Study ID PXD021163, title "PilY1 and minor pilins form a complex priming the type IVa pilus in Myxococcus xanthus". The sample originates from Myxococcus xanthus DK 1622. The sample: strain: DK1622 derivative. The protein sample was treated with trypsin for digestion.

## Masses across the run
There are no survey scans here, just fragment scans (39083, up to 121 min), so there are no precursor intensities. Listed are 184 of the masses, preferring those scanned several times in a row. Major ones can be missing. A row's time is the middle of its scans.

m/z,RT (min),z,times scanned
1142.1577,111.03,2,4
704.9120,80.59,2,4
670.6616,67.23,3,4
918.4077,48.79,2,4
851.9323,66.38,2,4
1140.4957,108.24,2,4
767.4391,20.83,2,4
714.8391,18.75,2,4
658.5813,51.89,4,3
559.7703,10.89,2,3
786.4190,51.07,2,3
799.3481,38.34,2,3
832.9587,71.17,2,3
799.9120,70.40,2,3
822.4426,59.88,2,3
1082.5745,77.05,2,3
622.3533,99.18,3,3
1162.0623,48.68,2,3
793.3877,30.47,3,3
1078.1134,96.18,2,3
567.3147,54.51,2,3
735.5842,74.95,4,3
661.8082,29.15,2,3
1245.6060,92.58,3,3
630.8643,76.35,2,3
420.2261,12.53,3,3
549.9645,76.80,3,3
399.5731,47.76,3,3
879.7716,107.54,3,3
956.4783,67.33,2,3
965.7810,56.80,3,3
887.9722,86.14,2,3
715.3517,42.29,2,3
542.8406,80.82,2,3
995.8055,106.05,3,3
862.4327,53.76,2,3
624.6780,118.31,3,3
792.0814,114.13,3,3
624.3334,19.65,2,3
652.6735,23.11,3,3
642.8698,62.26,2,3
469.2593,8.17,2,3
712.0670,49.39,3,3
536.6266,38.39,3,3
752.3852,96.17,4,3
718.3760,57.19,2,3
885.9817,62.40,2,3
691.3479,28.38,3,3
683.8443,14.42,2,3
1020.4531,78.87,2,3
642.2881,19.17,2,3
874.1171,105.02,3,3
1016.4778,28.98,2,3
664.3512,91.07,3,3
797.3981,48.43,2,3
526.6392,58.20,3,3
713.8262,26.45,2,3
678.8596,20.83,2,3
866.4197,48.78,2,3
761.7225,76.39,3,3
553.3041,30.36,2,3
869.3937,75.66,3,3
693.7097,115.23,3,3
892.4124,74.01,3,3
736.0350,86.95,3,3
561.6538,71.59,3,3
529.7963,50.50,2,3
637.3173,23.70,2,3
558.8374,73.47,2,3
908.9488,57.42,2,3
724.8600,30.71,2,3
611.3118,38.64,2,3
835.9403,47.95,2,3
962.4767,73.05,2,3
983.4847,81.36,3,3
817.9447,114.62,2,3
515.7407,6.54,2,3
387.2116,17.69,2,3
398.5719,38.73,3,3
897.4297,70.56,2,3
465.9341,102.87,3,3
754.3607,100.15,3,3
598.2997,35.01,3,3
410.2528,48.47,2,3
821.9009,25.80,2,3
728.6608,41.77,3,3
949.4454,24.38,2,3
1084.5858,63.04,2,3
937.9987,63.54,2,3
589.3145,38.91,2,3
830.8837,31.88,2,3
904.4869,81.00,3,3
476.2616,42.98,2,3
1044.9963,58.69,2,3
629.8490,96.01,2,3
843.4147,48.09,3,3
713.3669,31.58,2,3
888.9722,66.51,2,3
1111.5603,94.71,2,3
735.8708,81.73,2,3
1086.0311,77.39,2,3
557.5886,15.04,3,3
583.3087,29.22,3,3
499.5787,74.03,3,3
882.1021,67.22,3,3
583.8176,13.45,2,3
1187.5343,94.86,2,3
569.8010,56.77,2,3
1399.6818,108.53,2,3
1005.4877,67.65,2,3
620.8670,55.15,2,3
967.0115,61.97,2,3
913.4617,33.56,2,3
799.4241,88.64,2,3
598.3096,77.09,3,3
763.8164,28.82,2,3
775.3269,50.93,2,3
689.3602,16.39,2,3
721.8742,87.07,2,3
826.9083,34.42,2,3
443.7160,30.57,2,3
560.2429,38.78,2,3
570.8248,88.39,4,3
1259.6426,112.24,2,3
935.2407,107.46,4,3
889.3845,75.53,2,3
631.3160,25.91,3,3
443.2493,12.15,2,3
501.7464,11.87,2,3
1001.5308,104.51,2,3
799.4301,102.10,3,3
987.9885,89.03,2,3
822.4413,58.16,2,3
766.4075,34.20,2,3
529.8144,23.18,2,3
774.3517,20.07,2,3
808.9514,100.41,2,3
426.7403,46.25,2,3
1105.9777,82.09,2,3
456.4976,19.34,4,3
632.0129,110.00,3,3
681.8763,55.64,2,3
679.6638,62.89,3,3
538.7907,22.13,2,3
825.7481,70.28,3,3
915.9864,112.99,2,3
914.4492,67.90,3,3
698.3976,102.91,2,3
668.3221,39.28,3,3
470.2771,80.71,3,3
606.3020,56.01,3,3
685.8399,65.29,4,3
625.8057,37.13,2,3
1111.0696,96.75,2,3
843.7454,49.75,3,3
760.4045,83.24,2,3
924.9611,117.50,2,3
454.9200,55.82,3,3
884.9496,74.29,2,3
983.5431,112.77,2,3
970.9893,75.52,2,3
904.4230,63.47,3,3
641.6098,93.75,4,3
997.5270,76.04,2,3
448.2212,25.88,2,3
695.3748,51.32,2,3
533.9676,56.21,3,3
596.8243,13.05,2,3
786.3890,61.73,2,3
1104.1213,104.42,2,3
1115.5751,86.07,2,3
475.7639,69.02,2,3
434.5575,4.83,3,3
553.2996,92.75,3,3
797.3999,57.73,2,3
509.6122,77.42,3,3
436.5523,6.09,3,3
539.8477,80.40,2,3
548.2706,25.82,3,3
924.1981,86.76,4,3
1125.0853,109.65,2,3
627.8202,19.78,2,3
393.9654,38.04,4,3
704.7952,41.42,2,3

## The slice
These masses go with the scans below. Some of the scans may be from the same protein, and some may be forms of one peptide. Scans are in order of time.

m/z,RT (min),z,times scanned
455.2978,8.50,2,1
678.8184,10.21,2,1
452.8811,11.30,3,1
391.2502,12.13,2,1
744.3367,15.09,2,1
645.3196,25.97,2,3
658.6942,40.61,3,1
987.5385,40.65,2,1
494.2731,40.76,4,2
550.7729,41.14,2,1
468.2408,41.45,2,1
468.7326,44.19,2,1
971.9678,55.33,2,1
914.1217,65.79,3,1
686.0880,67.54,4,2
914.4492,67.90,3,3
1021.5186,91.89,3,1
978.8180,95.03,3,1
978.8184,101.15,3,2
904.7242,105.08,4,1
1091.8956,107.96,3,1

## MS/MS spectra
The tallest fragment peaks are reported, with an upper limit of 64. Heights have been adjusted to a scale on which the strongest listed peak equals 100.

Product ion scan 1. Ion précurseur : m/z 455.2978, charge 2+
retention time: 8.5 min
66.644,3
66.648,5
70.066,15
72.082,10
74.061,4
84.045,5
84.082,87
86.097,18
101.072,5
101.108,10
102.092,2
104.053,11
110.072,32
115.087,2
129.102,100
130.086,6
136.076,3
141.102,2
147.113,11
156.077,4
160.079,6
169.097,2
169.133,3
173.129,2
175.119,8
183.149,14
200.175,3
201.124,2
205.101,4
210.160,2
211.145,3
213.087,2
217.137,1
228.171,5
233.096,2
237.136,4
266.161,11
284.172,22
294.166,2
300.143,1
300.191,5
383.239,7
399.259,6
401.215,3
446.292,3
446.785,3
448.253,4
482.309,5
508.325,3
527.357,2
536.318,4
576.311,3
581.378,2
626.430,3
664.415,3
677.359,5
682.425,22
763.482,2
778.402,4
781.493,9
Putative peptide: KVTVVVHK
P(correct): 99%
From: Large ribosomal subunit protein uL15 (rplO, Q1D756)
Ion assignments:
y1+	147.113
y2+	284.172
y3+	383.239
y4+	482.309
y5+	581.378
y6+	682.425
y7+	781.493
b2+	228.171
b5+	527.357
b6+	626.430
b7+	763.482
y1-H2O+	129.102
y1-NH3+	130.086
y2-H2O+	266.161
y6-H2O+	664.415
b2-H2O+	210.160
b2-NH3+	211.145
a1+	101.108
a2+	200.175
precursor-H2O++	446.292
precursor-NH3++	446.785
internal-VTV	300.191
internal-VTVV	399.259
Imm-V	72.082
Imm-T	74.061
Imm-K-NH3	84.082
Imm-H	110.072

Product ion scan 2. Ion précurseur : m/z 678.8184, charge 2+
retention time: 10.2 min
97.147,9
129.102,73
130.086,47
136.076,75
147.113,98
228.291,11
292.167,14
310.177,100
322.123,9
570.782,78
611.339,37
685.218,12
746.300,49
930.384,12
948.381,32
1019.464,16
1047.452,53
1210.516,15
Putative peptide: TDEREDTTVYK
P(correct): 99%
From: MbtH-like domain protein (MXAN_3118, Q1D7Q2)
Ion assignments:
y1+	147.113
y2+	310.177
y5+	611.339
y9++	570.782
b6+	746.300
b8+	948.381
b9+	1047.452
b10+	1210.516
y1-H2O+	129.102
y1-NH3+	130.086
y2-H2O+	292.167
b8-H2O+	930.384
a9+	1019.464
Imm-Y	136.076

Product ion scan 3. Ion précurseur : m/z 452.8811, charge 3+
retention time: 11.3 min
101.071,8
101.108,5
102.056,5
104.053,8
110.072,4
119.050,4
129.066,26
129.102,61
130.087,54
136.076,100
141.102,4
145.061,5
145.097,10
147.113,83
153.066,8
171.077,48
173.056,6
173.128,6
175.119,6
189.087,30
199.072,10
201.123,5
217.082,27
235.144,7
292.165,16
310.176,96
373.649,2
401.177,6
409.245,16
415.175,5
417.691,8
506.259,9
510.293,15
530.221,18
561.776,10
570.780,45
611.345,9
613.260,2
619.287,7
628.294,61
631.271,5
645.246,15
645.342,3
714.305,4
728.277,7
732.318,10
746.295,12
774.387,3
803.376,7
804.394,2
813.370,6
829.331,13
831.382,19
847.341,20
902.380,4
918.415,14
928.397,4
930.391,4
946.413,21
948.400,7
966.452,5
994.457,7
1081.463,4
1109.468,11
The same neutral mass as scan 2, in a different charge state. Recurring here: scan 2's b6+, y1+, y2+, y5+ and y9++.
Putative peptide: TDEREDTTVYK
P(correct): 99%
From: MbtH-like domain protein (MXAN_3118, Q1D7Q2)
Ion assignments:
y1+	147.113
y2+	310.176
y3+	409.245
y4+	510.293
y5+	611.345
y8++	506.259
y9++	570.780
y10++	628.294
b2+	217.082
b5+	631.271
b6+	746.295
b6++	373.649
b7+	847.341
y1-H2O+	129.102
y1-NH3+	130.087
y2-H2O+	292.165
y9-H2O++	561.776
y10-H2O++	619.287
b2-H2O+	199.072
b5-H2O+	613.260
b7-H2O+	829.331
b7-H2O++	415.175
a2+	189.087
internal-TV-CO	173.128
internal-TV	201.123
internal-DER	401.177
internal-DERE	530.221
Imm-K	101.108
Imm-E	102.056
Imm-Y	136.076

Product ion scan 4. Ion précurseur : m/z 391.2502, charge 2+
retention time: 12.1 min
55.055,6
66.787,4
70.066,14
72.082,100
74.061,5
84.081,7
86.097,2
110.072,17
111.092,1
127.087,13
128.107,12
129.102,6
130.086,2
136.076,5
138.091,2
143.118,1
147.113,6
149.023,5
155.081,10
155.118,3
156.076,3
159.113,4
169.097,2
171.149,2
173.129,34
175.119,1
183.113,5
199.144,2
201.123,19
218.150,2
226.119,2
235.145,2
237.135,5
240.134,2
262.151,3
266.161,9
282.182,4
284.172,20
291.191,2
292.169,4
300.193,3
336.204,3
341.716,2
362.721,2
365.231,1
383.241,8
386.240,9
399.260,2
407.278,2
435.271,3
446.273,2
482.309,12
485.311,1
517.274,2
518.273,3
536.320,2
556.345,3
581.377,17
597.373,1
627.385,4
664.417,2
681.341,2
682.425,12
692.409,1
Relative to scan 1, this peptide measures about 128.10 Da lighter. The peaks in common include that scan's y1+, y2+, y3+, y4+, y5+ and y6+. Shifted by that mass: that scan's b5+ to 399.260 (b4+ here).
Putative peptide: VTVVVHK
P(correct): 99%
From: Large ribosomal subunit protein uL15 (rplO, Q1D756)
Ion assignments:
y1+	147.113
y2+	284.172
y3+	383.241
y4+	482.309
y5+	581.377
y5++	291.191
y6+	682.425
y6++	341.716
b2+	201.123
b3+	300.193
b4+	399.260
y1-H2O+	129.102
y1-NH3+	130.086
y2-H2O+	266.161
y3-H2O+	365.231
y6-H2O+	664.417
b2-H2O+	183.113
b3-H2O+	282.182
a2+	173.129
internal-VV-CO	171.149
internal-VV	199.144
internal-VH	237.135
internal-VVH	336.204
internal-VVVH	435.271
Imm-V	72.082
Imm-T	74.061
Imm-K-NH3	84.081
Imm-H	110.072

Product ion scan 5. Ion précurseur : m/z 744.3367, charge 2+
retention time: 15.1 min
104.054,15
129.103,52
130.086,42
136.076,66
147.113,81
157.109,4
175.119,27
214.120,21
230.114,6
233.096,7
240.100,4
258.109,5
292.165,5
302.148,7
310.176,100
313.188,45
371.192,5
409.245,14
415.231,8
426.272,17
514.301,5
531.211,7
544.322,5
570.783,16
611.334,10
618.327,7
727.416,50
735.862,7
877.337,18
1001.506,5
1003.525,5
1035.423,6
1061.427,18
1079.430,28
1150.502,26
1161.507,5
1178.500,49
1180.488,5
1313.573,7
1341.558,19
Relative to scan 2, this peptide measures about 131.04 Da heavier. The peaks in common include scan 2's y1+, y2+, y5+ and y9++. Moved by the same mass: scan 2's b6+ to 877.337 (b7+ here), b8+ to 1079.430 (b9+ here), b9+ to 1178.500 (b10+ here), b10+ to 1341.558 (b11+ here).
Putative peptide: MTDEREDTTVYK
P(correct): 99%
From: MbtH-like domain protein (MXAN_3118, Q1D7Q2)
Ion assignments:
y1+	147.113
y2+	310.176
y3+	409.245
y5+	611.334
y9++	570.783
b2+	233.096
b7+	877.337
b9+	1079.430
b10+	1178.500
b11+	1341.558
y1-H2O+	129.103
y1-NH3+	130.086
y2-H2O+	292.165
b9-H2O+	1061.427
b9-H2O++	531.211
a10+	1150.502
a11+	1313.573
Imm-M	104.054
Imm-Y	136.076

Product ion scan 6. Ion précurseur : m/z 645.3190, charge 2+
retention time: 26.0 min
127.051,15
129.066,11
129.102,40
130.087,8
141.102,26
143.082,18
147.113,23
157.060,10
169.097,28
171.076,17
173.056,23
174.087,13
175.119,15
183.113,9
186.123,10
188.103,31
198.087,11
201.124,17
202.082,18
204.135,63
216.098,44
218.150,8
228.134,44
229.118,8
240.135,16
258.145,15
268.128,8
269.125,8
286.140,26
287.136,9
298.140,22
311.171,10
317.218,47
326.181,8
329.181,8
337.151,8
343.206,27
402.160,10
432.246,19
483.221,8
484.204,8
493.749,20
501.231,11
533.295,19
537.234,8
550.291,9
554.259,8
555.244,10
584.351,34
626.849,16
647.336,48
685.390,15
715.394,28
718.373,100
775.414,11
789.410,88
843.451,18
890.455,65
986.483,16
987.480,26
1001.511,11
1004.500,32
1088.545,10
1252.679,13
Putative peptide: NSSSAQMGALPAR
P(correct): 90%
From: Lipoprotein (MXAN_3102, Q1D7R8)
Ion assignments:
y1+	175.119
y3+	343.206
y6+	584.351
y7+	715.394
y8+	843.451
y10+	1001.511
y11+	1088.545
b2+	202.082
y3-NH3+	326.181
a2+	174.087

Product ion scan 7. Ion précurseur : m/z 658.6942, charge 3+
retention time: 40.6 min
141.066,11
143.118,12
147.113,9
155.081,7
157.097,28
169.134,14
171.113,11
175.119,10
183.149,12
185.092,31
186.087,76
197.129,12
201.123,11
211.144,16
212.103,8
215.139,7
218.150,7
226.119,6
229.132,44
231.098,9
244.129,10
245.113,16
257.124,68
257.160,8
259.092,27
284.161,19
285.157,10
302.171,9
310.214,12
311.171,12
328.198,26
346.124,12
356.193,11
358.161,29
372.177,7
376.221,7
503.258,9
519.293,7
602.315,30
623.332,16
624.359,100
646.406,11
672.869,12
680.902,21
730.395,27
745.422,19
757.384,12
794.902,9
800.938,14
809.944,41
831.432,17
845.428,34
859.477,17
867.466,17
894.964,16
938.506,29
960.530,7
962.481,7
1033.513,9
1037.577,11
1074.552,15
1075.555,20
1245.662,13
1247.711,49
Putative peptide: AGGAVEEIPLVAHKPESAAK
P(correct): 99%
From: Large ribosomal subunit protein uL15 (rplO, Q1D756)
Ion assignments:
y1+	147.113
y2+	218.150
y4+	376.221
y6+	602.315
y8+	867.466
y9+	938.506
y10+	1037.577
y10++	519.293
y12+	1247.711
y12++	624.359
y13++	680.902
y14++	745.422
y15++	809.944
y16++	859.477
b3+	186.087
b4+	257.124
b5+	356.193
y2-NH3+	201.123
y5-H2O++	244.129
y15-H2O++	800.938
a5+	328.198
internal-AV-CO	143.118
internal-AV	171.113
internal-IP-CO	183.149
internal-IP	211.144
internal-EE-CO	231.098
internal-EE	259.092
internal-GGAV	285.157
internal-PLV	310.214
internal-VEE	358.161
internal-EEI	372.177
internal-PLVAHK	646.406
Likely co-fragmented peptide: SPVTEDVGLDKTNIQAER [z=3] - y1+ 175.119, b2+ 185.092, b3+ 284.161, y4+ 503.258, y7+ 831.432, y9+ 1074.552

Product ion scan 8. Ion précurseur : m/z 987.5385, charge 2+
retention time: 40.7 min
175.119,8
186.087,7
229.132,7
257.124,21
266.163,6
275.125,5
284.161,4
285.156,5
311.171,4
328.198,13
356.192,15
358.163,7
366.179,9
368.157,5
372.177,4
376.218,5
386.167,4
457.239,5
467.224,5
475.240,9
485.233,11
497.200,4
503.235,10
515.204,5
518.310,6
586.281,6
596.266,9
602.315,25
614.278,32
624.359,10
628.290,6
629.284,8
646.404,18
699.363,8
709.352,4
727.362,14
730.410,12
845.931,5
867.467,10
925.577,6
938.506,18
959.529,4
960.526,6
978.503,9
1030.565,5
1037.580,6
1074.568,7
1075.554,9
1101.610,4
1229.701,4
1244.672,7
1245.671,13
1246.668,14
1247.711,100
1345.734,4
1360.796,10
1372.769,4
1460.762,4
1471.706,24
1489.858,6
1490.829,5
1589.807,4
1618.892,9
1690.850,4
Same neutral mass as scan 7, at another charge and at about the same time. Recurring here: that scan's b5+, y4+, y6+, y8+, y9+, y10+, y12+ and y12++.
Putative peptide: AGGAVEEIPLVAHKPESAAK
P(correct): 99%
From: Large ribosomal subunit protein uL15 (rplO, Q1D756)
Ion assignments:
y4+	376.218
y6+	602.315
y7+	730.410
y8+	867.467
y9+	938.506
y10+	1037.580
y12+	1247.711
y12++	624.359
y13+	1360.796
y15+	1618.892
b3+	186.087
b4+	257.124
b5+	356.192
b6+	485.233
b7+	614.278
b8+	727.362
b13+	1244.672
b14+	1372.769
y12-H2O+	1229.701
b6-H2O+	467.224
b7-H2O+	596.266
b8-H2O+	709.352
a5+	328.198
a6+	457.239
a7+	586.281
a8+	699.363
internal-HK	266.163
internal-GGAV	285.156
internal-VEE	358.163
internal-EEI	372.177
internal-PLVAH	518.310
internal-PLVAHK	646.404

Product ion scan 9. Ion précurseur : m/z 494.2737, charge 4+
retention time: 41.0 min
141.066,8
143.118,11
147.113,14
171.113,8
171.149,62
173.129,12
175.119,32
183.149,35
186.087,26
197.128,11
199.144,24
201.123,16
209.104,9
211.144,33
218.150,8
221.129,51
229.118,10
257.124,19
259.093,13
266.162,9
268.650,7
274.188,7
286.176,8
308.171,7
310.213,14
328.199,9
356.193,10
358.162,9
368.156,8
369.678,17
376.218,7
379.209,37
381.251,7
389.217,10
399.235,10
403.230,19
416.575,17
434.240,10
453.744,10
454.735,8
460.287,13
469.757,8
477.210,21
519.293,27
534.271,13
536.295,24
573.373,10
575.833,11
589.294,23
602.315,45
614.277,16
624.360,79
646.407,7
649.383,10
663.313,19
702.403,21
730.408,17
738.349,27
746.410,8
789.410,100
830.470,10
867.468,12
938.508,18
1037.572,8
Same neutral mass as scan 8, in a different charge state and at about the same time. Shared peaks include scan 8's b7+, y4+, y6+, y7+, y8+, y9+, y10+ and y12++.
Putative peptide: AGGAVEEIPLVAHKPESAAK
P(correct): 99%
From: Large ribosomal subunit protein uL15 (rplO, Q1D756)
Ion assignments:
y1+	147.113
y2+	218.150
y4+	376.218
y6+	602.315
y7+	730.408
y8+	867.468
y8++	434.240
y9+	938.508
y9++	469.757
y10+	1037.572
y10++	519.293
y11++	575.833
y12++	624.360
y12+++	416.575
b3+	186.087
b4+	257.124
b5+	356.193
b7+	614.277
y2-NH3+	201.123
a5+	328.199
internal-VAH	308.171
internal-PLV	310.213
internal-VEE	358.162
internal-PLVA	381.251
internal-PLVAHK	646.407

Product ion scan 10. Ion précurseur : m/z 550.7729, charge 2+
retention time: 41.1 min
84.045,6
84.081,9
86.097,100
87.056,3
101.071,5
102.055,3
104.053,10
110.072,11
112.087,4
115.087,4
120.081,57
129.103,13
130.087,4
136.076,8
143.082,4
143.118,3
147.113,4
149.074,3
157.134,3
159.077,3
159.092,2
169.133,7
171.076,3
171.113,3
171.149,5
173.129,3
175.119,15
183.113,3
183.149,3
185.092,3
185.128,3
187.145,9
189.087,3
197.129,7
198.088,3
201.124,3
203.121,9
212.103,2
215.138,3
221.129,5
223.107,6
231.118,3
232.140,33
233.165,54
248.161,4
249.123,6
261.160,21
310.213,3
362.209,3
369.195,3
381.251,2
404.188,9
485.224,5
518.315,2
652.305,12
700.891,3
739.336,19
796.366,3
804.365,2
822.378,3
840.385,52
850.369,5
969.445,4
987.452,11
Putative peptide: IFTSTFGDGR
P(correct): 99%
From: Lipoprotein (MXAN_3102, Q1D7R8)
Ion assignments:
y1+	175.119
y2+	232.140
y4+	404.188
y6+	652.305
y7+	739.336
y8+	840.385
y9+	987.452
b2+	261.160
b3+	362.209
y8-H2O+	822.378
y9-H2O+	969.445
y9-H2O++	485.224
a2+	233.165
internal-TS-H2O	171.076
internal-TS	189.087
internal-FT-CO	221.129
internal-FT	249.123
Imm-L/I	86.097
Imm-R-NH3	112.087
Imm-F	120.081

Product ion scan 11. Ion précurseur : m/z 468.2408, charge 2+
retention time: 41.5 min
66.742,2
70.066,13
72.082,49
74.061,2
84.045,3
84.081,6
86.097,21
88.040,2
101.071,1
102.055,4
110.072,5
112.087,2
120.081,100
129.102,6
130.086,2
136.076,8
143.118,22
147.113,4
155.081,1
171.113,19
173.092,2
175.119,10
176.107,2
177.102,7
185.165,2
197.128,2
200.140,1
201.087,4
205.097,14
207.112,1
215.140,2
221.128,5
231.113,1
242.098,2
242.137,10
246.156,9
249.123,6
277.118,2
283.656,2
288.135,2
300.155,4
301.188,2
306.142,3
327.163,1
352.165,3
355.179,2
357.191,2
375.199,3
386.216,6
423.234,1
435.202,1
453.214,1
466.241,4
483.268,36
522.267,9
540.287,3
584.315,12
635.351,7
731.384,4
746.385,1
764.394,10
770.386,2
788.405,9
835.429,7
Putative peptide: FGFTPPNR
P(correct): 99%
From: Large ribosomal subunit protein uL15 (rplO, Q1D756)
Ion assignments:
y1+	175.119
y3+	386.216
y4+	483.268
y4++	242.137
y5+	584.315
y6+	731.384
y7+	788.405
b2+	205.097
b3+	352.165
b4+	453.214
y4-NH3+	466.241
y5-H2O++	283.656
y6-H2O++	357.191
b4-H2O+	435.202
a2+	177.102
internal-FT-CO	221.128
internal-FT-H2O	231.113
internal-FT	249.123
internal-GFT-H2O	288.135
internal-GFT	306.142
Imm-P	70.066
Imm-T	74.061
Imm-R-NH3	112.087
Imm-F	120.081
Likely co-fragmented peptide: VAELFEAR [z=2] - b2+ 171.113, y2+ 246.156, b3+ 300.155, y3+ 375.199, y4+ 522.267, y5+ 635.351, y6+ 764.394, y7+ 835.429

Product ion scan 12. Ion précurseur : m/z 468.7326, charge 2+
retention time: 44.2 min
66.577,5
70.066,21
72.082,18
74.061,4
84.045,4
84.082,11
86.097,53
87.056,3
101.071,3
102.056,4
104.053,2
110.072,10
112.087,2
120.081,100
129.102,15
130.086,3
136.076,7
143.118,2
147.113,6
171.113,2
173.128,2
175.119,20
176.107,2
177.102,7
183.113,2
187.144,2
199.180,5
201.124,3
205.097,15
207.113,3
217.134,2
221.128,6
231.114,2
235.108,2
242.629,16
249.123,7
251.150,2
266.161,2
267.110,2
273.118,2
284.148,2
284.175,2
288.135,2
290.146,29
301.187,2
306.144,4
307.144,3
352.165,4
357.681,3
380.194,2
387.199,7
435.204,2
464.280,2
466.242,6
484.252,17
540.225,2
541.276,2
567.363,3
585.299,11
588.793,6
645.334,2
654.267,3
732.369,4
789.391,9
Compared with scan 11, this peptide measures about 0.98 Da heavier. Recurring here: scan 11's b2+, b3+ and y1+. Moved by the same mass, divided by the ion's charge: that scan's y3+ to 387.199, y4+ to 484.252, y4++ to 242.629, y5+ to 585.299, y6+ to 732.369.
Putative peptide: FGFTPPN(+0.98)R
P(correct): 99%
From: Large ribosomal subunit protein uL15 (rplO, Q1D756)
Ion assignments:
y1+	175.119
y2+	290.146
y3+	387.199
y4+	484.252
y4++	242.629
y5+	585.299
y6+	732.369
y7+	789.391
b2+	205.097
b3+	352.165
y2-NH3+	273.118
y4-H2O+	466.242
y5-H2O++	284.148
y6-H2O++	357.681
b4-H2O+	435.204
a2+	177.102
internal-FT-CO	221.128
internal-FT-H2O	231.114
internal-FT	249.123
internal-GFT-H2O	288.135
internal-GFT	306.144
Imm-P	70.066
Imm-T	74.061
Imm-R-NH3	112.087
Imm-F	120.081

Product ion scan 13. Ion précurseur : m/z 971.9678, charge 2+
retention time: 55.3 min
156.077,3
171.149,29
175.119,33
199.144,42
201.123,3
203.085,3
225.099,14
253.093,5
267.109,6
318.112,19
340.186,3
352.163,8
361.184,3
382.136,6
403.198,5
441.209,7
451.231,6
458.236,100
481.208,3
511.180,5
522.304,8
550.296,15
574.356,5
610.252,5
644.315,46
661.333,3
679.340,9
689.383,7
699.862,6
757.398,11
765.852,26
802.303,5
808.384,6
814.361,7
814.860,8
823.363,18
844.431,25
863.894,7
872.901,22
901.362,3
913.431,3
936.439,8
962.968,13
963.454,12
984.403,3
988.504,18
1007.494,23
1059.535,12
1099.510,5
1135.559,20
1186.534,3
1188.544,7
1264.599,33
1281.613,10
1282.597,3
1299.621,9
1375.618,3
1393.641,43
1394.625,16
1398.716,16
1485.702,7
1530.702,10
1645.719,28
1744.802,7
Putative peptide: VVVN(+0.98)HEEQYSIWPADR
P(correct): 99%
From: MbtH-like domain protein (MXAN_3118, Q1D7Q2)
Ion assignments:
y1+	175.119
y3+	361.184
y4+	458.236
y5+	644.315
y6+	757.398
y7+	844.431
y8+	1007.494
y9+	1135.559
y10+	1264.599
y11+	1393.641
y12+	1530.702
y12++	765.852
y13+	1645.719
y13++	823.363
y14+	1744.802
y14++	872.901
b2+	199.144
b5+	550.296
b6+	679.340
b7+	808.384
b8+	936.439
b9+	1099.510
b10+	1186.534
b11+	1299.621
b12+	1485.702
y4-NH3+	441.209
y11-H2O+	1375.618
y13-H2O++	814.361
y13-NH3++	814.860
y14-H2O++	863.894
y15-H2O++	913.431
b6-H2O+	661.333
b11-H2O+	1281.613
b11-NH3+	1282.597
a2+	171.149
a5+	522.304
precursor-H2O++	962.968
precursor-NH3++	963.454
internal-SI	201.123
internal-N(+0.98)H-CO	225.099
internal-N(+0.98)H	253.093
internal-HE	267.109
internal-VN(+0.98)H	352.163
internal-N(+0.98)HE	382.136
internal-VVN(+0.98)H	451.231
internal-N(+0.98)HEE	511.180

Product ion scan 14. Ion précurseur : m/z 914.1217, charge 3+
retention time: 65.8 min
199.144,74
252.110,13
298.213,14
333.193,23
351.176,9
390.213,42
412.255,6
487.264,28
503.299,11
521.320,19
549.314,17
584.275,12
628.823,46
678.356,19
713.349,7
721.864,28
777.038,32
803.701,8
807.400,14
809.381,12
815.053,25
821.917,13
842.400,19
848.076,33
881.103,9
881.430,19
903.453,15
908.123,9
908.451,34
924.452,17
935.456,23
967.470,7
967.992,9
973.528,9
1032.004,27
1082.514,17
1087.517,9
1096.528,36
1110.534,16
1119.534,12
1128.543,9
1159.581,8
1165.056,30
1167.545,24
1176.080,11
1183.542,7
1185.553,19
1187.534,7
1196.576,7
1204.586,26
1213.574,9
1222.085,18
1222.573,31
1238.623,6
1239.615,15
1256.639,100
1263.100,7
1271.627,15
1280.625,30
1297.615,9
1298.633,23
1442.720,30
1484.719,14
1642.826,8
Putative peptide: VVVNHEEQYSIWPADRENALGWK
P(correct): 99%
From: MbtH-like domain protein (MXAN_3118, Q1D7Q2)
Ion assignments:
y2+	333.193
y3+	390.213
y4+	503.299
y8+	973.528
y8++	487.264
y10+	1159.581
y11+	1256.639
y11++	628.823
y12+	1442.720
y12++	721.864
y14+	1642.826
y14++	821.917
y15++	903.453
y17++	1032.004
y18++	1096.528
y19++	1165.056
y20++	1222.085
y20+++	815.053
y21+++	848.076
y22+++	881.103
b2+	199.144
b3+	298.213
b4+	412.255
b5+	549.314
b6+	678.356
b7+	807.400
b8+	935.456
b10+	1185.553
b11+	1298.633
b12+	1484.719
b19++	1119.534
b20++	1176.080
b21++	1204.586
b22++	1297.615
y11-H2O+	1238.623
y11-NH3+	1239.615
y12-NH3++	713.349
y18-H2O++	1087.517
y20-NH3++	1213.574
y21-NH3++	1263.100
b10-H2O+	1167.545
b10-H2O++	584.275
b11-H2O+	1280.625
b19-H2O++	1110.534
a5+	521.320
precursor-H2O+++	908.123
precursor-NH3+++	908.451
internal-NH	252.110
internal-VNH	351.176
y22+++ iso1	881.430

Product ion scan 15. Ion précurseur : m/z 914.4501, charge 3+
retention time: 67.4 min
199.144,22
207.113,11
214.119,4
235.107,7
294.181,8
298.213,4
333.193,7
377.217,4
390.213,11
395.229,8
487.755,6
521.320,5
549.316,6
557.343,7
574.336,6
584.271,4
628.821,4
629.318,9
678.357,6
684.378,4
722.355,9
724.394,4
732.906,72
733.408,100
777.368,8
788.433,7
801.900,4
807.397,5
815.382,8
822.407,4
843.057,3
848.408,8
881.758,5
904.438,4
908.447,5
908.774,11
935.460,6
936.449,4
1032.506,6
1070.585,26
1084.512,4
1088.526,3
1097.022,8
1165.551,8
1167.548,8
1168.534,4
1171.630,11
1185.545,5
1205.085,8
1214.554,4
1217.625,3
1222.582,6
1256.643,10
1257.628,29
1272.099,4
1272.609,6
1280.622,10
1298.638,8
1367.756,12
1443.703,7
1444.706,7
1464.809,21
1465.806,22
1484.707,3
Compared with scan 14, the neutral mass is about 0.99 Da heavier. The peaks in common include scan 14's b6+, b7+, b8+, b10+, b11+, b12+, y2+ and y3+. Moved by the same mass, divided by the ion's charge: scan 14's b21++ to 1205.085, y8++ to 487.755, y11+ to 1257.628, y11++ to 629.318, y12+ to 1443.703.
Putative peptide: VVVNHEEQYSIWPADREN(+0.98)ALGWK
P(correct): 98%
From: MbtH-like domain protein (MXAN_3118, Q1D7Q2)
Ion assignments:
y2+	333.193
y3+	390.213
y5+	574.336
y8++	487.755
y11+	1257.628
y11++	629.318
y12+	1443.703
y12++	722.355
y14++	822.407
y17++	1032.506
y18++	1097.022
y19++	1165.551
y20++	1222.582
y20+++	815.382
y21++	1272.099
y21+++	848.408
b2+	199.144
b3+	298.213
b5+	549.316
b6+	678.357
b7+	807.397
b8+	935.460
b10+	1185.545
b11+	1298.638
b12+	1484.707
b18++	1084.512
b21++	1205.085
b4-NH3+	395.229
b10-H2O+	1167.548
b10-NH3+	1168.534
b10-H2O++	584.271
b11-H2O+	1280.622
a5+	521.320
precursor-H2O+++	908.447
precursor-NH3+++	908.774
y21++ iso1	1272.609
y12+ iso1	1444.706

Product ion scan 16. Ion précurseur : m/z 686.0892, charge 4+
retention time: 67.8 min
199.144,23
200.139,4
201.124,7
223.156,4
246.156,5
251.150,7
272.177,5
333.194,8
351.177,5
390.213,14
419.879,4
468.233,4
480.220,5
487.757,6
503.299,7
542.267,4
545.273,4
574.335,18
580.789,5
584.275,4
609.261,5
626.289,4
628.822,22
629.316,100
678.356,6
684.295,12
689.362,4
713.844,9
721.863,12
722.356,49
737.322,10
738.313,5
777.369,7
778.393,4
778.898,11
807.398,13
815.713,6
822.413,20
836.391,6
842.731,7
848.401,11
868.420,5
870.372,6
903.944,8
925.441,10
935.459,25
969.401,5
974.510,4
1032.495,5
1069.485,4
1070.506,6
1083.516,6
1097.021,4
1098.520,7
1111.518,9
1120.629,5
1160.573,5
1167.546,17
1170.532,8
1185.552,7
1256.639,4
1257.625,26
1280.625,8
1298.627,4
Same neutral mass as scan 15, at another charge and at about the same time. Shared peaks include scan 15's y8++, y11+, y11++, y12++, y14++, y17++, y18++ and y21+++.
Putative peptide: VVVNHEEQYSIWPADREN(+0.98)ALGWK
P(correct): 99%
From: MbtH-like domain protein (MXAN_3118, Q1D7Q2)
Ion assignments:
y2+	333.194
y3+	390.213
y4+	503.299
y5+	574.335
y6+	689.362
y8+	974.510
y8++	487.757
y9++	545.273
y10+	1160.573
y10++	580.789
y11+	1257.625
y11++	629.316
y11+++	419.879
y12++	722.356
y13++	778.898
y14++	822.413
y15++	903.944
y17++	1032.495
y18++	1097.021
y19+++	777.369
y21+++	848.401
b2+	199.144
b6+	678.356
b7+	807.398
b8+	935.459
b8++	468.233
b9+	1098.520
b10+	1185.552
b11+	1298.627
y12-NH3++	713.844
b10-H2O+	1167.546
b10-H2O++	584.275
b11-H2O+	1280.625
b19-NH3++	1111.518
internal-SI	201.124
internal-VNH	351.177
internal-VNHE	480.220
internal-PADREN(+0.98)	684.295

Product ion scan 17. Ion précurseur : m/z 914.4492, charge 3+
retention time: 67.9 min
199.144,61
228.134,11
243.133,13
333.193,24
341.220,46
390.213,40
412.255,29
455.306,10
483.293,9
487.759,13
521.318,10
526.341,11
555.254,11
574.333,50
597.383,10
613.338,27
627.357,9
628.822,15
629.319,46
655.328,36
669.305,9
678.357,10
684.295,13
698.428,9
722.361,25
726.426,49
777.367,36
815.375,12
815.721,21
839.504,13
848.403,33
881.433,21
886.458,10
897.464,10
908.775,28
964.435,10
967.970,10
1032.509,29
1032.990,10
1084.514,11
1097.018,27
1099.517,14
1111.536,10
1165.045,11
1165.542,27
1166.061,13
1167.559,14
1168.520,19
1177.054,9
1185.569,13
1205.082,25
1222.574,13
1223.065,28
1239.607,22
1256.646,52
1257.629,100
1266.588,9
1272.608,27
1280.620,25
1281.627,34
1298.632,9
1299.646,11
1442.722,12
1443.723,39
Same neutral mass as scan 16, in a different charge state and at about the same time. Recurring here: that scan's y5+, y8++, y11+, y11++, y12++, y17++, y18++ and y21+++.
Putative peptide: VVVNHEEQYSIWPADREN(+0.98)ALGWK
P(correct): 98%
From: MbtH-like domain protein (MXAN_3118, Q1D7Q2)
Ion assignments:
y2+	333.193
y3+	390.213
y5+	574.333
y8++	487.759
y11+	1257.629
y11++	629.319
y12+	1443.723
y12++	722.361
y16++	967.970
y17++	1032.509
y18++	1097.018
y19++	1165.542
y20++	1222.574
y21+++	848.403
y22+++	881.433
b2+	199.144
b4+	412.255
b6+	678.357
b10+	1185.569
b11+	1298.632
b18++	1084.514
b21++	1205.082
y11-H2O+	1239.607
b10-H2O+	1167.559
b10-NH3+	1168.520
b11-H2O+	1280.620
b11-NH3+	1281.627
precursor-NH3+++	908.775
internal-PADREN(+0.98)	684.295
y20++ iso1	1223.065
b11+ iso1	1299.646

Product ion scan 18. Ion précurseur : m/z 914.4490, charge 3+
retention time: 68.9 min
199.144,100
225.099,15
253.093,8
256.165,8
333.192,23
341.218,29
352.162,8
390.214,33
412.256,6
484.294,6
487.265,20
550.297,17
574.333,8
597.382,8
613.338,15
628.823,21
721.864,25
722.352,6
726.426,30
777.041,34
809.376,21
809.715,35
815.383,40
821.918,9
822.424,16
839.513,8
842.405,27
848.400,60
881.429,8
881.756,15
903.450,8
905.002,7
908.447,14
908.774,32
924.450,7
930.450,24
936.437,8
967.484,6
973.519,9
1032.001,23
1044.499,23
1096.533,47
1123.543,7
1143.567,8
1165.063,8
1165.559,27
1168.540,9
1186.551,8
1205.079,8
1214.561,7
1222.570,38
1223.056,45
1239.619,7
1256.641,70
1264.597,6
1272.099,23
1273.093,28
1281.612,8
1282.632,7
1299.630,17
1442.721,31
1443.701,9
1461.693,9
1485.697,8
The same precursor as scan 17. A modification may sit on another residue here, which would move the fragments between the two sites. Shared peaks include scan 17's b2+, b21++, y2+, y3+, y5+, y20++, y21+++ and y22+++.
Putative peptide: VVVN(+0.98)HEEQYSIWPADRENALGWK
P(correct): 85%
Other possibilities: something unlisted 15%
From: MbtH-like domain protein (MXAN_3118, Q1D7Q2)
Ion assignments:
y2+	333.192
y3+	390.214
y5+	574.333
y8+	973.519
y8++	487.265
y11+	1256.641
y11++	628.823
y12+	1442.721
y12++	721.864
y14++	821.918
y15++	903.450
y16++	967.484
y17++	1032.001
y18++	1096.533
y19++	1165.063
y20++	1222.570
y20+++	815.383
y21++	1272.099
y21+++	848.400
y22+++	881.429
b2+	199.144
b5+	550.297
b8+	936.437
b10+	1186.551
b11+	1299.630
b12+	1485.697
b21++	1205.079
y11-NH3+	1239.619
b10-H2O+	1168.540
b11-H2O+	1281.612
precursor-H2O+++	908.447
precursor-NH3+++	908.774
internal-N(+0.98)H-CO	225.099
internal-N(+0.98)H	253.093
internal-VN(+0.98)H	352.162
y14++ iso1	822.424
y22+++ iso1	881.756

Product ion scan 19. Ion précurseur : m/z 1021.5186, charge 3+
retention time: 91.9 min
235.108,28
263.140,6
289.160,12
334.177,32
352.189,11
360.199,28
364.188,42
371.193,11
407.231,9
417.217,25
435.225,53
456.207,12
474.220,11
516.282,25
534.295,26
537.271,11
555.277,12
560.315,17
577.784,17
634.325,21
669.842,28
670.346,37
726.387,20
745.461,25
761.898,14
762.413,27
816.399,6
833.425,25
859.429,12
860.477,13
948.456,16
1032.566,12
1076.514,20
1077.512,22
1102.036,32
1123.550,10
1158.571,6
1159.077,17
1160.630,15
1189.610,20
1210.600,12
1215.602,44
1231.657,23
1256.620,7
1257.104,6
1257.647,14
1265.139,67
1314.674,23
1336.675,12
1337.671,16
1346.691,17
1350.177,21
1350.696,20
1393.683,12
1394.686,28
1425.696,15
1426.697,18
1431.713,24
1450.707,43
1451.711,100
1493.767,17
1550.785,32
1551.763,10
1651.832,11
Putative peptide: TVYAVVNLSDLEQHFDAGATADVETLRK
P(correct): 99%
From: Large ribosomal subunit protein uL15 (rplO, Q1D756)
Ion assignments:
y6+	745.461
y9+	1032.566
y11+	1160.630
y12+	1231.657
y13+	1346.691
y14+	1493.767
y21++	1158.571
y22++	1215.602
y23++	1265.139
y24++	1314.674
y25++	1350.177
y26++	1431.713
b3+	364.188
b4+	435.225
b5+	534.295
b8+	860.477
b21++	1102.036
y23-NH3++	1256.620
b4-H2O+	417.217
b5-H2O+	516.282
b14-H2O+	1551.763
a4+	407.231
internal-VYA	334.177
internal-LEQ	371.193
y21++ iso1	1159.077
Likely co-fragmented peptide: TTSTTVGGFLQDSWSIANR [z=2] - y3+ 360.199, y5+ 560.315, y7+ 833.425, y8+ 948.456, y9+ 1076.514, y11+ 1336.675, y12+ 1393.683, y13+ 1450.707

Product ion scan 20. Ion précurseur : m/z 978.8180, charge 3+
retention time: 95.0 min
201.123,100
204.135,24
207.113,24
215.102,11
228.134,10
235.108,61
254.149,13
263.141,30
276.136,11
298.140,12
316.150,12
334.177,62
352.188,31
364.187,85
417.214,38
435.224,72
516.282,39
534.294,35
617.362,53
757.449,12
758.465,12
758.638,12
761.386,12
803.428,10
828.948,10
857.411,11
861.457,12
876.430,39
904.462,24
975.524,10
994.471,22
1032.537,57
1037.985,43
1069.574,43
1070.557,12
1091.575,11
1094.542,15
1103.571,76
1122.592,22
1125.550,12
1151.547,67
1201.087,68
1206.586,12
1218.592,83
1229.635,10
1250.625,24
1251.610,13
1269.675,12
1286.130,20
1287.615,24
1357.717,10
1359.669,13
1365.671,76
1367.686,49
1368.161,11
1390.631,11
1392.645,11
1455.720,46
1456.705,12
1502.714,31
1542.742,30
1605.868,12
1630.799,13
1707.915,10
Relative to scan 19, the neutral mass is about 128.10 Da lighter. The peaks in common include scan 19's b3+, b4+ and b5+. Shifted by that mass: scan 19's y6+ to 617.362 (y5+ here), y9+ to 904.462 (y8+ here), y11+ to 1032.537 (y10+ here), y12+ to 1103.571 (y11+ here), y13+ to 1218.592 (y12+ here).
Putative peptide: TVYAVVNLSDLEQHFDAGATADVETLR
P(correct): 99%
From: Large ribosomal subunit protein uL15 (rplO, Q1D756)
Ion assignments:
y5+	617.362
y7+	803.428
y8+	904.462
y9+	975.524
y10+	1032.537
y11+	1103.571
y12+	1218.592
y13+	1365.671
y14+	1502.714
y15+	1630.799
y18++	994.471
y19++	1037.985
y20++	1094.542
y21++	1151.547
y22++	1201.087
y23++	1250.625
y24++	1286.130
y25++	1367.686
b2+	201.123
b3+	364.187
b4+	435.224
b5+	534.294
b4-H2O+	417.214
b5-H2O+	516.282
internal-YA-CO	207.113
internal-DV	215.102
internal-NL	228.134
internal-YA	235.108
internal-VY	263.141
internal-LSD-H2O	298.140
internal-LSD	316.150
internal-VYA	334.177

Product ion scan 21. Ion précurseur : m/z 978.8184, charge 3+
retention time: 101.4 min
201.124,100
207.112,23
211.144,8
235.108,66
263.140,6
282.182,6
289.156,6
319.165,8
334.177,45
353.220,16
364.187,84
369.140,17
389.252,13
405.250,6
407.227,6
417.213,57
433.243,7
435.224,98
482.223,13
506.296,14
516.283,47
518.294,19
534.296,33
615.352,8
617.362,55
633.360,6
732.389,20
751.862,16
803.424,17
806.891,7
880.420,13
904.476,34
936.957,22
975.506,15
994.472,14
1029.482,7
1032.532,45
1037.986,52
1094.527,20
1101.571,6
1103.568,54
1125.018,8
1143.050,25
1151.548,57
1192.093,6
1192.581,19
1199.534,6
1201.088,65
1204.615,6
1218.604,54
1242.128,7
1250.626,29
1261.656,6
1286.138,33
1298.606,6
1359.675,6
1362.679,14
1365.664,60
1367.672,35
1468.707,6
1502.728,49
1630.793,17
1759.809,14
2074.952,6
Same precursor as scan 20, but 6 min later. Shared peaks include scan 20's y18++, y19++, y20++, y21++, y22++, y23++, y24++ and y25++.
Putative peptide: TVYAVVNLSDLEQHFDAGATADVETLR
P(correct): 99%
From: Large ribosomal subunit protein uL15 (rplO, Q1D756)
Ion assignments:
y3+	389.252
y4+	518.294
y5+	617.362
y6+	732.389
y7+	803.424
y8+	904.476
y9+	975.506
y10+	1032.532
y11+	1103.568
y12+	1218.604
y13+	1365.664
y14+	1502.728
y14++	751.862
y15+	1630.793
y16+	1759.809
y16++	880.420
y17++	936.957
y18++	994.472
y19+	2074.952
y19++	1037.986
y20++	1094.527
y21++	1151.548
y22++	1201.088
y23++	1250.626
y24++	1286.138
y25++	1367.672
b2+	201.124
b3+	364.187
b4+	435.224
b5+	534.296
b6+	633.360
y15-H2O++	806.891
y19-NH3++	1029.482
y21-NH3++	1143.050
y22-H2O++	1192.093
y22-NH3++	1192.581
b4-H2O+	417.213
b5-H2O+	516.283
b6-H2O+	615.352
a4+	407.227
a5+	506.296
internal-YA-CO	207.112
internal-YA	235.108
internal-VY	263.140
internal-VYA	334.177
internal-VYAV	433.243

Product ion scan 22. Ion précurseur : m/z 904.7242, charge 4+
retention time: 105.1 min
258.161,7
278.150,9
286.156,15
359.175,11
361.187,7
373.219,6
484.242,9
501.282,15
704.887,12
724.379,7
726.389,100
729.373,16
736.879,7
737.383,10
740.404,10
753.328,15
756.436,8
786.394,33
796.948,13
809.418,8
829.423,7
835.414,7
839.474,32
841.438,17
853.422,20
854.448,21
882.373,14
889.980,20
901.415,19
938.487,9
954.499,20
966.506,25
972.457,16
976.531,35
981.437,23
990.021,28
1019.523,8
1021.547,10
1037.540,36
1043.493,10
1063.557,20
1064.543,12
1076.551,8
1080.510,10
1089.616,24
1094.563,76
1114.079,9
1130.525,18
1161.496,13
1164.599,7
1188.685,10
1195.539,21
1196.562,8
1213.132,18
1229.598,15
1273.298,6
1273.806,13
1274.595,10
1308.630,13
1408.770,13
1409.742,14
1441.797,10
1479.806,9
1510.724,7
Putative peptide: VWVTHTELAGPPTTFAEADLAGYVLHLPAANPTR
P(correct): 99%
From: Lipoprotein (MXAN_3102, Q1D7R8)
Ion assignments:
y3+	373.219
y7+	726.389
y8+	839.474
y9+	976.531
y10+	1089.616
y11+	1188.685
y13+	1408.770
y13++	704.887
y14+	1479.806
y14++	740.404
y15++	796.948
y17++	889.980
y18++	954.499
y19++	990.021
y20++	1063.557
y21++	1114.079
y22++	1164.599
y23++	1213.132
y24+++	841.438
b2+	286.156
b6+	724.379
b7+	853.422
b8+	966.506
b9+	1037.540
b10+	1094.563
b7-H2O+	835.414
b9-H2O+	1019.523
b10-H2O+	1076.551
b14-H2O++	736.879
a2+	258.161
b14-H2O++ iso1	737.383

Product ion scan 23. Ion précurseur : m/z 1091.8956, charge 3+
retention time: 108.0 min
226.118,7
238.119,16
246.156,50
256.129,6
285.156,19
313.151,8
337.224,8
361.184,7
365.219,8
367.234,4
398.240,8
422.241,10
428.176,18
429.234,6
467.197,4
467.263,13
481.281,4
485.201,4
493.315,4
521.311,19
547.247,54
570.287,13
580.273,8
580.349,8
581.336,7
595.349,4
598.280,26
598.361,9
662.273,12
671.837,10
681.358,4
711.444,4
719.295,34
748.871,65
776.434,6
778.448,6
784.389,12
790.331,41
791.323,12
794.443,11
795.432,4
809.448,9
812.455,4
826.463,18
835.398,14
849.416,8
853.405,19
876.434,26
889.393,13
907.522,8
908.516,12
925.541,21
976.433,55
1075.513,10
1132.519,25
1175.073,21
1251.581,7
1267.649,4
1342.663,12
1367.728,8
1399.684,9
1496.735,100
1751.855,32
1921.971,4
Putative peptide: VNALSLLDVPGASNGLPSAPGPLGVSVAGN(+0.98)GEDAR picked at isotope +1
P(correct): 90%
From: Lipoprotein (MXAN_3102, Q1D7R8)
Ion assignments:
y2+	246.156
y3+	361.184
y5+	547.247
y6+	662.273
y7+	719.295
y8+	790.331
y9+	889.393
y10+	976.433
y11+	1075.513
y12+	1132.519
y14+	1342.663
y14++	671.837
y15+	1399.684
y16+	1496.735
y16++	748.871
y17++	784.389
y19+	1751.855
y19++	876.434
y21+	1921.971
b3+	285.156
b4+	398.240
b6+	598.361
b7+	711.444
b8+	826.463
b9+	925.541
b5-H2O+	467.263
b6-H2O+	580.349
b6-NH3+	581.336
b8-NH3+	809.448
b9-H2O+	907.522
b9-NH3+	908.516
internal-PGA	226.118
internal-PSA-H2O	238.119
internal-PSA	256.129
internal-PGAS	313.151
internal-PGPL	365.219
internal-PLGV	367.234
internal-PGPLG	422.241
internal-SLLD	429.234
internal-PGPLGV	521.311

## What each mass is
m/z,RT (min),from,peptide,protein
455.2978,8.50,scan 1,KVTVVVHK,rplO
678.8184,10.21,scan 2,TDEREDTTVYK,MbtH-like domain protein (Q1D7Q2)
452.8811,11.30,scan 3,TDEREDTTVYK,MbtH-like domain protein (Q1D7Q2)
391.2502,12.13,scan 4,VTVVVHK,rplO
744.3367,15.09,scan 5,MTDEREDTTVYK,MbtH-like domain protein (Q1D7Q2)
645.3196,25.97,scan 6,NSSSAQMGALPAR,Lipoprotein (Q1D7R8)
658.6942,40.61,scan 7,AGGAVEEIPLVAHKPESAAK,rplO
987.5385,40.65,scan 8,AGGAVEEIPLVAHKPESAAK,rplO
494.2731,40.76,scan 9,AGGAVEEIPLVAHKPESAAK,rplO
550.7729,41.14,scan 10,IFTSTFGDGR,Lipoprotein (Q1D7R8)
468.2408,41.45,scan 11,FGFTPPNR,rplO
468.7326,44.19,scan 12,FGFTPPN(+0.98)R,rplO
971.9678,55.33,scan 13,VVVN(+0.98)HEEQYSIWPADR,MbtH-like domain protein (Q1D7Q2)
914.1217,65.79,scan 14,VVVNHEEQYSIWPADRENALGWK,MbtH-like domain protein (Q1D7Q2)
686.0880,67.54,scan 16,VVVNHEEQYSIWPADREN(+0.98)ALGWK,MbtH-like domain protein (Q1D7Q2)
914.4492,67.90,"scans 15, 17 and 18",VVVNHEEQYSIWPADREN(+0.98)ALGWK,MbtH-like domain protein (Q1D7Q2)
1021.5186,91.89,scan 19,TVYAVVNLSDLEQHFDAGATADVETLRK,rplO
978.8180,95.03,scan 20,TVYAVVNLSDLEQHFDAGATADVETLR,rplO
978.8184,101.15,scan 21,TVYAVVNLSDLEQHFDAGATADVETLR,rplO
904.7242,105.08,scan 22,VWVTHTELAGPPTTFAEADLAGYVLHLPAANPTR,Lipoprotein (Q1D7R8)
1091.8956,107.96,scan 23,VNALSLLDVPGASNGLPSAPGPLGVSVAGN(+0.98)GEDAR picked at isotope +1,Lipoprotein (Q1D7R8)

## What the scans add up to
- Scans 1, 4, 7, 8, 9, 11, 12, 19, 20 and 21: 6 peptides of Large ribosomal subunit protein uL15 (rplO, Q1D756). These scans cover residues 65-100, 122-129 and 141-160 of its 175 residues.
- Scans 2, 3, 5, 13, 14, 15, 16, 17 and 18: 4 peptides of MbtH-like domain protein (MXAN_3118, Q1D7Q2). These scans cover residues 1-35 of its 71 residues.
- Scans 6, 10, 22 and 23: 4 peptides of Lipoprotein (MXAN_3102, Q1D7R8). These scans cover residues 206-274, 311-323 and 488-497 of its 538 residues.